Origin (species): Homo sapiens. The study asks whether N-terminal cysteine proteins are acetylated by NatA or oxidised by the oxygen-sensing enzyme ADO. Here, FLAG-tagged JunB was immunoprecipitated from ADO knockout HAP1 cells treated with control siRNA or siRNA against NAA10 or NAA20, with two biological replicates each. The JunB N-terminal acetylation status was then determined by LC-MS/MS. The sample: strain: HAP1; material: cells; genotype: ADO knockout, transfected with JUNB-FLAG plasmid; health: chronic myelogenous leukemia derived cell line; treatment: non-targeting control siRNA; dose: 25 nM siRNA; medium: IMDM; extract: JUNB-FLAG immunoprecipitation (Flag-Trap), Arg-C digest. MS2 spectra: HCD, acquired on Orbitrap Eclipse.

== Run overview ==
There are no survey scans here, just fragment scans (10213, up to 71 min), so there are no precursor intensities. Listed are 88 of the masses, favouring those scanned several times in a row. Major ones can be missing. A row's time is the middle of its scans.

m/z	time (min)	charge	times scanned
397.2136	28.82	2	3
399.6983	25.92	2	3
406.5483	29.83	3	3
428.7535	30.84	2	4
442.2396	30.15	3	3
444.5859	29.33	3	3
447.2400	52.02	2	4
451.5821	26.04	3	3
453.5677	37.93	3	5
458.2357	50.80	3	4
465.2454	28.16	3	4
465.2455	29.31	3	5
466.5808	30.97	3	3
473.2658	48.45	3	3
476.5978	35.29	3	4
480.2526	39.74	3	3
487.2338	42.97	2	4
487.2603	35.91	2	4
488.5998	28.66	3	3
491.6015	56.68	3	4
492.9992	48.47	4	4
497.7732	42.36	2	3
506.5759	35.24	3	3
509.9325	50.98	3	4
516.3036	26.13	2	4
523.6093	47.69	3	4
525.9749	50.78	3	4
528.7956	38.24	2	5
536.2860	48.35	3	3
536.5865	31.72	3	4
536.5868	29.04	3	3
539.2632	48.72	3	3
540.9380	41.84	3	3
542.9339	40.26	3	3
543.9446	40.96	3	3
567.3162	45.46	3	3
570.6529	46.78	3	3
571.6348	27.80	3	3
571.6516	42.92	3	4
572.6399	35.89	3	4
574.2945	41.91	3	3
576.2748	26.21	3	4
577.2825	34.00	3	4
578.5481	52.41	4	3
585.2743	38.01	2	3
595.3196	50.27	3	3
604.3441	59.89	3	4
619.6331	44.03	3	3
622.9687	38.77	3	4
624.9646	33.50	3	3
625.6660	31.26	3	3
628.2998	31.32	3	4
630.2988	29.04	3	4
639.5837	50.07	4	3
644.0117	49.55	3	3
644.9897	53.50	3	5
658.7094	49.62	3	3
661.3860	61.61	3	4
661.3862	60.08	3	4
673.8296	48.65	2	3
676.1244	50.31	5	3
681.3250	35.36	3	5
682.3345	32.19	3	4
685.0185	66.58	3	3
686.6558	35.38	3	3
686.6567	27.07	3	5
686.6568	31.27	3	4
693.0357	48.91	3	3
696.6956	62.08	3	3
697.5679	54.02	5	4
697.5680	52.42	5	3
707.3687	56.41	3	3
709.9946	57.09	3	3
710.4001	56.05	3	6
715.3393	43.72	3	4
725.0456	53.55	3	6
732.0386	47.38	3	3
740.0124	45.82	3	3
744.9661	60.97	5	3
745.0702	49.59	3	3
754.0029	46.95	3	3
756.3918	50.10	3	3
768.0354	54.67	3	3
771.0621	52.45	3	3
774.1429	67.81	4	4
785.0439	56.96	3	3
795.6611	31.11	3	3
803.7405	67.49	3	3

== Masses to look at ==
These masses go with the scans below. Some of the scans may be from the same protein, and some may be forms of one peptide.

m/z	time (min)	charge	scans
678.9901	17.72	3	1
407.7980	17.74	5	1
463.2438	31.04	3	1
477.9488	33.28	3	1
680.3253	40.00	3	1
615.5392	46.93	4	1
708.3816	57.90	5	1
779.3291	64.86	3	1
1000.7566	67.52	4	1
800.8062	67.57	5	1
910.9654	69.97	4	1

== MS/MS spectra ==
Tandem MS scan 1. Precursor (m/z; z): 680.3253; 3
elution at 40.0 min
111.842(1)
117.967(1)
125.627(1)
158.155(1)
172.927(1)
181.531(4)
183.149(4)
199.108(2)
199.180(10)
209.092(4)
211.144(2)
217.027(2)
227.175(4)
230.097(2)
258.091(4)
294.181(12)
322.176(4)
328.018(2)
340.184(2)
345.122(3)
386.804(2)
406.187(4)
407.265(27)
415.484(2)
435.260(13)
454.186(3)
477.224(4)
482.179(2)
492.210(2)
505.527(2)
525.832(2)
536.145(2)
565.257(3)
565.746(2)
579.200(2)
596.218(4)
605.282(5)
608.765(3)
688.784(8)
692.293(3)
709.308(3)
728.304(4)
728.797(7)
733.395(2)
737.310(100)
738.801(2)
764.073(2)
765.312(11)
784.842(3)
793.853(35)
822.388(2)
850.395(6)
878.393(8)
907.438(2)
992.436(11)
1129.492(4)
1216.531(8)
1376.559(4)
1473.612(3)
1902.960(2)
Matched peaks: y3+ (406.187); y4+ (477.224); y5+ (605.282); y6+ (765.312); y7+ (878.393); y8+ (992.436); y9+ (1129.492); y9++ (565.257); y10+ (1216.531); y10++ (608.765); y11+ (1376.559); y11++ (688.784); y12+ (1473.612); y12++ (737.310); y13++ (793.853); y14++ (850.395); b3+ (340.184); y12-H2O++ (728.304); y12-NH3++ (728.797); y13-H2O++ (784.842); b2-H2O+ (209.092); b3-H2O+ (322.176); b4-H2O+ (435.260); a2+ (199.108); internal-PI-CO (183.149); internal-II-CO (199.180); internal-PI (211.144); internal-II (227.175); internal-PC[Carbamidomethyl]-CO (230.097); internal-PC[Carbamidomethyl] (258.091); internal-PC[Carbamidomethyl]S (345.122); internal-PC[Carbamidomethyl]SH (482.179); internal-PC[Carbamidomethyl]SHNL (709.308)
Plausible peptides: {"EPIILPC[Carbamidomethyl]SHNLC[Carbamidomethyl]QAC[Carbamidomethyl]AR": "confident"}
Source protein: E3 ubiquitin-protein ligase TRIM9 (TRIM9, Q9C026)

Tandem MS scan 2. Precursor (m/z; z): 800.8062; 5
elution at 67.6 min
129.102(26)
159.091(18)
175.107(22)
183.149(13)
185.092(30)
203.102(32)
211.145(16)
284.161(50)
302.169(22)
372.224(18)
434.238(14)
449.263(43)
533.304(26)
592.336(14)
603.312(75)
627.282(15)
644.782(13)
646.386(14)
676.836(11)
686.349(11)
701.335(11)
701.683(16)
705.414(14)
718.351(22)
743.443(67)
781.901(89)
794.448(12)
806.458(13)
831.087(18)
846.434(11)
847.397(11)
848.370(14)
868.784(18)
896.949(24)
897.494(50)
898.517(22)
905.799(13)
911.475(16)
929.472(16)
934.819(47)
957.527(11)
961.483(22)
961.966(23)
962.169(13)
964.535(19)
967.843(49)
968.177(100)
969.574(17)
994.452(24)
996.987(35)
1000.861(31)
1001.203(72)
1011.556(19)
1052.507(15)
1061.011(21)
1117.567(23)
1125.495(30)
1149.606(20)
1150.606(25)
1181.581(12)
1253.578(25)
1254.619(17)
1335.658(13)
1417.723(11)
Matched peaks: y4+ (434.238); y5+ (533.304); y6+ (646.386); y7+ (743.443); y7++ (372.224); y9++ (449.263); y10+ (1011.556); y18++ (957.527); b11++ (644.782); b23++ (1335.658)
Plausible peptides: {"QEDKDDLDVTELTNEDLLDQLVKYGVNPGPIVGTTR": "fairly confident"}
Source protein: Lamina-associated polypeptide 2, isoforms beta/gamma (TMPO, P42167)
Likely interfering peptide: TTVVAQLKQLQAETEPIVKMFEDPETTR [z=4] - b2+ (203.102); b3+ (302.169); y5+ (603.312); b9+ (969.574); y8+ (994.452); y9+ (1125.495); y10+ (1253.578)

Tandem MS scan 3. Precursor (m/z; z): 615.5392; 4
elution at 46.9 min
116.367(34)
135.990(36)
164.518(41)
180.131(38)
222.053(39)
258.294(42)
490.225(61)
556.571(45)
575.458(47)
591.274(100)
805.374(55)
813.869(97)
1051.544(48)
Matched peaks: y4+ (490.225); y5+ (591.274); b14++ (813.869); b14-NH3++ (805.374)
Plausible peptides: {"VNSC[Carbamidomethyl]VKSDEHVLEELETEGER": "tentative"}
Source protein: RNA-binding protein 41 (RBM41, Q96IZ5), if the peptide is right

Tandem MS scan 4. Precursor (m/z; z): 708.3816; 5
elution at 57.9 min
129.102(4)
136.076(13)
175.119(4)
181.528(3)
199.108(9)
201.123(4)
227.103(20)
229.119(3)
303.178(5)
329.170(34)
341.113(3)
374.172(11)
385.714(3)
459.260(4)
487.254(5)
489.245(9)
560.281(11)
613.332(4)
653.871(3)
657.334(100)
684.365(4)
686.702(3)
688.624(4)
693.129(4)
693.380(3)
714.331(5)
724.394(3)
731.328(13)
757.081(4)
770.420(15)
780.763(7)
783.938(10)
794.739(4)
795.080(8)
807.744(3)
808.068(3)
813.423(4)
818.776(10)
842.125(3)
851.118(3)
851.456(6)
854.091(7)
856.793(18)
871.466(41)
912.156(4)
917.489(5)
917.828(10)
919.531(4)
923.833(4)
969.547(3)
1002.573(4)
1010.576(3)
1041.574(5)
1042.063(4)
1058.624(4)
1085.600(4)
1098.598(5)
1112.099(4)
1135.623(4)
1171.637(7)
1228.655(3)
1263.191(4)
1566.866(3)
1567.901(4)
Matched peaks: y1+ (175.119); y2+ (303.178); y4+ (489.245); y5+ (560.281); y6+ (657.334); y6++ (329.170); y7+ (770.420); y7++ (385.714); y8+ (871.466); b2+ (227.103); b3+ (374.172); b4+ (487.254); b6+ (731.328); b19++ (1085.600); b20+++ (757.081); b21+++ (780.763); b22+++ (818.776); b23+++ (856.793); a2+ (199.108); a4+ (459.260); internal-VT (201.123)
Plausible peptides: {"PEFLEDPSVLTKDKLKSELVANNVTLPAGEQR": "confident"}
Source protein: Lamina-associated polypeptide 2, isoforms beta/gamma (TMPO, P42167)

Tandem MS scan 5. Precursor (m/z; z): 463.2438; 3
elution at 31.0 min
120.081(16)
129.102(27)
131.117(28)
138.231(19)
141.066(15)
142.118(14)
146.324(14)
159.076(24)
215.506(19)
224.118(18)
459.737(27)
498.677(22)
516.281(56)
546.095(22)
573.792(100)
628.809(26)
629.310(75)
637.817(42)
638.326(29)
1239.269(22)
Matched peaks: y7++ (459.737); y8++ (516.281); y9++ (573.792); y10++ (637.817); y10-H2O++ (628.809); y10-NH3++ (629.310)
Plausible peptides: {"LQDIEERISER": "fairly confident"}
Source protein: RNA-binding protein 41 (RBM41, Q96IZ5)

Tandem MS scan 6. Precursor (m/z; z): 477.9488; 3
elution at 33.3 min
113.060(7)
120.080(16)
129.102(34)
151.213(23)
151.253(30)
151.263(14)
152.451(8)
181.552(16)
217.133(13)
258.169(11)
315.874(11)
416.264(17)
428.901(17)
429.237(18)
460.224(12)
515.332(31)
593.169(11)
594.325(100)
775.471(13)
Matched peaks: y3+ (416.264); y4+ (515.332); y4++ (258.169); y6+ (775.471); immonium F (120.080)
Plausible peptides: {"AKEAKEFLVQLR": "fairly confident"}
Source protein: E3 ubiquitin-protein ligase TRIM9 (TRIM9, Q9C026)

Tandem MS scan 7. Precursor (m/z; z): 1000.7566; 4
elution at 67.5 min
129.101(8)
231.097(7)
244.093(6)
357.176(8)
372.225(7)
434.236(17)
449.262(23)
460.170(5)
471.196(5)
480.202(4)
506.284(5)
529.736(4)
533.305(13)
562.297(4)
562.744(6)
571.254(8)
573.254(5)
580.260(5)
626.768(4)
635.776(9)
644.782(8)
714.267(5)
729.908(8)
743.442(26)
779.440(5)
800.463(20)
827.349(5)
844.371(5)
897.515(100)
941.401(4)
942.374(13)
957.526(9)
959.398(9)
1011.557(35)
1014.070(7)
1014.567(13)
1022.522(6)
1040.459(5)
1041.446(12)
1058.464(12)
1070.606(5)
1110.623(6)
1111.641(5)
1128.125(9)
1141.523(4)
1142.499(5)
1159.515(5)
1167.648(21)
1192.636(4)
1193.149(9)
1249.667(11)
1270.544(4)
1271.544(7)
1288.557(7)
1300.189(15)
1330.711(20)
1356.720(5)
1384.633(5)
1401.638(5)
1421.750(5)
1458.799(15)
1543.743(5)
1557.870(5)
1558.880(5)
The same neutral mass as scan 2, in a different charge state and at about the same time. The peaks in common include scan 2's b11++, y4+, y5+, y7+, y7++, y9++, y10+ and y18++.
Matched peaks: y4+ (434.236); y5+ (533.305); y7+ (743.442); y7++ (372.225); y8+ (800.463); y9+ (897.515); y9++ (449.262); y10+ (1011.557); y10++ (506.284); y11+ (1110.623); y12+ (1167.648); y13+ (1330.711); y14+ (1458.799); y14++ (729.908); y15+ (1557.870); y15++ (779.440); y18++ (957.526); y19++ (1014.070); y20++ (1070.606); y21++ (1128.125); y22++ (1192.636); y23++ (1249.667); y24++ (1300.189); y25++ (1356.720); b7+ (844.371); b8+ (959.398); b8++ (480.202); b9+ (1058.464); b9++ (529.736); b10+ (1159.515); b10++ (580.260); b11+ (1288.557); b11++ (644.782); b12+ (1401.638); b7-NH3+ (827.349); b8-NH3+ (942.374); b8-H2O++ (471.196); b9-H2O+ (1040.459); b9-NH3+ (1041.446); b10-H2O++ (571.254); b11-H2O+ (1270.544); b11-H2O++ (635.776); b27-NH3++ (1543.743); internal-TE (231.097); internal-NE (244.093); internal-LDQ (357.176); internal-TNED (460.170); y19++ M+1 (1014.567); y15+ M+1 (1558.880)
Plausible peptides: {"QEDKDDLDVTELTNEDLLDQLVKYGVNPGPIVGTTR": "confident"}
Source protein: Lamina-associated polypeptide 2, isoforms beta/gamma (TMPO, P42167)

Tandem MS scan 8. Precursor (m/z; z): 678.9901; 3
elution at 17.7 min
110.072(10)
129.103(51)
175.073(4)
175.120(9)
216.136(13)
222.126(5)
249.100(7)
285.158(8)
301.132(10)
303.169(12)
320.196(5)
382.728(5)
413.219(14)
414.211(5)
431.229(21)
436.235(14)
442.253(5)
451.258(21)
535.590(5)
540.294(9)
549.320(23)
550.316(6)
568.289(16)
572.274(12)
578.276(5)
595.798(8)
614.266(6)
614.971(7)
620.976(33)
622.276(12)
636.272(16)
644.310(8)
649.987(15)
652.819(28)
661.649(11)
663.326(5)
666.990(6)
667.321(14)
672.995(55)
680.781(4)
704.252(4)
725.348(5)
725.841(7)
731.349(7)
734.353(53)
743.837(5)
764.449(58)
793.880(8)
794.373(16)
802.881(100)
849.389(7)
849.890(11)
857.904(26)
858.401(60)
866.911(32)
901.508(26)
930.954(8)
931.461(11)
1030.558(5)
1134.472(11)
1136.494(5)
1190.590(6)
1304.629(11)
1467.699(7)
Matched peaks: y1+ (175.120); y3+ (436.235); y4+ (549.320); y6+ (764.449); y6++ (382.728); y7+ (901.508); y7++ (451.258); y8+ (1030.558); y9+ (1190.590); y9++ (595.798); y10+ (1304.629); y10++ (652.819); y11+ (1467.699); y11++ (734.353); y12++ (802.881); y13++ (866.911); y13+++ (578.276); y14++ (930.954); y14+++ (620.976); y15+++ (649.987); b2+ (175.073); b3+ (303.169); b4+ (431.229); b5+ (568.289); b6+ (731.349); b9+ (1134.472); b10++ (636.272); b12++ (743.837); y7-H2O++ (442.253); y10-NH3++ (644.310); y11-H2O++ (725.348); y11-NH3++ (725.841); y12-H2O++ (793.880); y12-NH3++ (794.373); y13-H2O++ (857.904); y13-NH3++ (858.401); b3-H2O+ (285.158); b4-H2O+ (413.219); a5+ (540.294); parent-H2O+++ (672.995); internal-SK (216.136); internal-HY (301.132); immonium H (110.072); y14++ M+1 (931.461)
Plausible peptides: {"SSKQHYNC[Carbamidomethyl]EHSKINFR": "confident"}
Source protein: Serpin H1 (SERPINH1, P50454)

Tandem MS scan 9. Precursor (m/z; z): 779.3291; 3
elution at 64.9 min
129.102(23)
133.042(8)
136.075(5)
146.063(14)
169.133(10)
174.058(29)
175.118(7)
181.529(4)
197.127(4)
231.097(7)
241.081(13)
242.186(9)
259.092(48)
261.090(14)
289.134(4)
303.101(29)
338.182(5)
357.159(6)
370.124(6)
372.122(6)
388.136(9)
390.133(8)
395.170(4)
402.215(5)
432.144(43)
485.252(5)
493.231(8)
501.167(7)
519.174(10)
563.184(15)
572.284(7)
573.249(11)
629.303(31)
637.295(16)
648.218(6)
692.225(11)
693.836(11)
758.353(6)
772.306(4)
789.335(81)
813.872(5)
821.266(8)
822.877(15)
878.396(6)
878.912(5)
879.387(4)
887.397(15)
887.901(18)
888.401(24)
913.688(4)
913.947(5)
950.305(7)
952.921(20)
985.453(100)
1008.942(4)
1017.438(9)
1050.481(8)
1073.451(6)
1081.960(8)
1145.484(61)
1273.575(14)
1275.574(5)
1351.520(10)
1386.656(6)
Matched peaks: y1+ (175.118); y2+ (338.182); y3+ (485.252); y4+ (572.284); y5+ (629.303); y6+ (789.335); y6++ (395.170); y7+ (888.401); y8+ (985.453); y8++ (493.231); y9+ (1145.484); y9++ (573.249); y10+ (1273.575); y10++ (637.295); y11+ (1386.656); y11++ (693.836); y12++ (758.353); y13++ (822.877); y14++ (887.397); y15++ (952.921); y16++ (1017.438); y17++ (1081.960); b1+ (174.058); b2+ (303.101); b3+ (432.144); b4+ (563.184); b5+ (692.225); b6+ (821.266); b7+ (950.305); b10+ (1351.520); y6-NH3+ (772.306); y13-H2O++ (813.872); y14-H2O++ (878.396); y17-NH3++ (1073.451); a1+ (146.063); internal-PV-CO (169.133); internal-PV (197.127); internal-EE-CO (231.097); internal-EE-H2O (241.081); internal-LK (242.186); internal-EE (259.092); internal-EM (261.090); internal-KC[Carbamidomethyl] (289.134); internal-C[Carbamidomethyl]PV (357.159); internal-EEE-H2O (370.124); internal-EEM-H2O (372.122); internal-EEE (388.136); internal-EEM (390.133); internal-LKC[Carbamidomethyl] (402.215); internal-EEME (519.174); immonium C(cam) (133.042); immonium Y (136.075); y14++ M+1 (887.901)
Plausible peptides: {"[Acetyl]-MEEMEEELKC[Carbamidomethyl]PVC[Carbamidomethyl]GSFYR": "confident"}
Source protein: E3 ubiquitin-protein ligase TRIM9 (TRIM9, Q9C026)

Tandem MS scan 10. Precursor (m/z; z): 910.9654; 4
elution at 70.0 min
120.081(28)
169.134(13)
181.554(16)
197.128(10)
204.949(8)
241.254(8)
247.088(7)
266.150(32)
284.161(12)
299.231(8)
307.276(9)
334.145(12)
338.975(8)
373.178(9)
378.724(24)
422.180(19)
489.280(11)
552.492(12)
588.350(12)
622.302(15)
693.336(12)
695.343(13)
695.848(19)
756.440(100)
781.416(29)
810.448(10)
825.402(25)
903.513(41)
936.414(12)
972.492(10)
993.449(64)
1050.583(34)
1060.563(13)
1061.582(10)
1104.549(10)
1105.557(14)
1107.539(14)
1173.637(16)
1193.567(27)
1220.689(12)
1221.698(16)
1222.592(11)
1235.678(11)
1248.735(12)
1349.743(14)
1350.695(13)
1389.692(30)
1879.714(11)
Matched peaks: y4+ (489.280); y5+ (588.350); y7+ (756.440); y7++ (378.724); y8+ (903.513); y9+ (1050.583); y11+ (1220.689); y12+ (1349.743); b11+ (1350.695); internal-AFD (334.145); immonium F (120.081); y11+ M+1 (1221.698)
Plausible peptides: {"KNLTFFINDEQQGPIAFDNVEGLFFPAVSLNR": "fairly confident"}
Source protein: E3 ubiquitin-protein ligase TRIM9 (TRIM9, Q9C026)

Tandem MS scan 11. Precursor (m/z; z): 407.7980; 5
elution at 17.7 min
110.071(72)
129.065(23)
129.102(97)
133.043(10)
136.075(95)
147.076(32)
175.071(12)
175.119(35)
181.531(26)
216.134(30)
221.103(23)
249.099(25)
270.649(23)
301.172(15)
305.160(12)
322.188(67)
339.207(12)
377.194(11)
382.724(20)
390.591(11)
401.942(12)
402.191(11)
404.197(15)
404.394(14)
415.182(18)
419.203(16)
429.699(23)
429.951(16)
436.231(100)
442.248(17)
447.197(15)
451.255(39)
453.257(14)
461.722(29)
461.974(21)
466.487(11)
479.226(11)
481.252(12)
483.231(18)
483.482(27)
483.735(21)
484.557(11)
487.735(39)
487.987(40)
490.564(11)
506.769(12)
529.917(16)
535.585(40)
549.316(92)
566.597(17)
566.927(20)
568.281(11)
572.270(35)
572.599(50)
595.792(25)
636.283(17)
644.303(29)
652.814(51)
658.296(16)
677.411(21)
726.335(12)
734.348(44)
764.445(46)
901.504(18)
Same neutral mass as scan 8, in a different charge state and at about the same time. Recurring here: that scan's y4+, y6+, y6++, y7+, y7++, y9++, y10++ and y11++.
Matched peaks: y1+ (175.119); y2+ (322.188); y3+ (436.231); y4+ (549.316); y5+ (677.411); y5++ (339.207); y6+ (764.445); y6++ (382.724); y7+ (901.504); y7++ (451.255); y7+++ (301.172); y9++ (595.792); y10++ (652.814); y11++ (734.348); y12+++ (535.585); b2+ (175.071); b5+ (568.281); y2-NH3+ (305.160); y3-NH3+ (419.203); y7-H2O++ (442.248); y8-H2O++ (506.769); y10-NH3++ (644.303); a2+ (147.076); parent-H2O^5 (404.197); parent-NH3^5 (404.394); internal-SK (216.134); internal-SKQH (481.252); immonium H (110.071); immonium C(cam) (133.043); immonium Y (136.075)
Plausible peptides: {"SSKQHYNC[Carbamidomethyl]EHSKINFR": "confident"}
Source protein: Serpin H1 (SERPINH1, P50454)

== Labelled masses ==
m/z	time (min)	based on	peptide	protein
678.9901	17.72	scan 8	SSKQHYNC[Carbamidomethyl]EHSKINFR	SERPINH1
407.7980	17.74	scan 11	SSKQHYNC[Carbamidomethyl]EHSKINFR	SERPINH1
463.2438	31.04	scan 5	LQDIEERISER	RBM41
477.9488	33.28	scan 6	AKEAKEFLVQLR	TRIM9
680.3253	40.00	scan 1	EPIILPC[Carbamidomethyl]SHNLC[Carbamidomethyl]QAC[Carbamidomethyl]AR	TRIM9
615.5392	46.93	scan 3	VNSC[Carbamidomethyl]VKSDEHVLEELETEGER (uncertain)	RBM41, if the peptide is right
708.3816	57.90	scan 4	PEFLEDPSVLTKDKLKSELVANNVTLPAGEQR	TMPO
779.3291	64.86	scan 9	[Acetyl]-MEEMEEELKC[Carbamidomethyl]PVC[Carbamidomethyl]GSFYR	TRIM9
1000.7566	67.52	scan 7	QEDKDDLDVTELTNEDLLDQLVKYGVNPGPIVGTTR	TMPO
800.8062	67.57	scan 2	QEDKDDLDVTELTNEDLLDQLVKYGVNPGPIVGTTR	TMPO
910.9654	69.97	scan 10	KNLTFFINDEQQGPIAFDNVEGLFFPAVSLNR	TRIM9

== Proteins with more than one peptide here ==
- Scans 1, 6, 9 and 10: 4 peptides of E3 ubiquitin-protein ligase TRIM9 (TRIM9, Q9C026). These scans cover residues 1-35, 288-299 and 656-687 of its 710 residues.
- Scans 2, 4 and 7: 2 peptides of Lamina-associated polypeptide 2, isoforms beta/gamma (TMPO, P42167). These scans cover residues 2-33 and 104-139 of its 454 residues.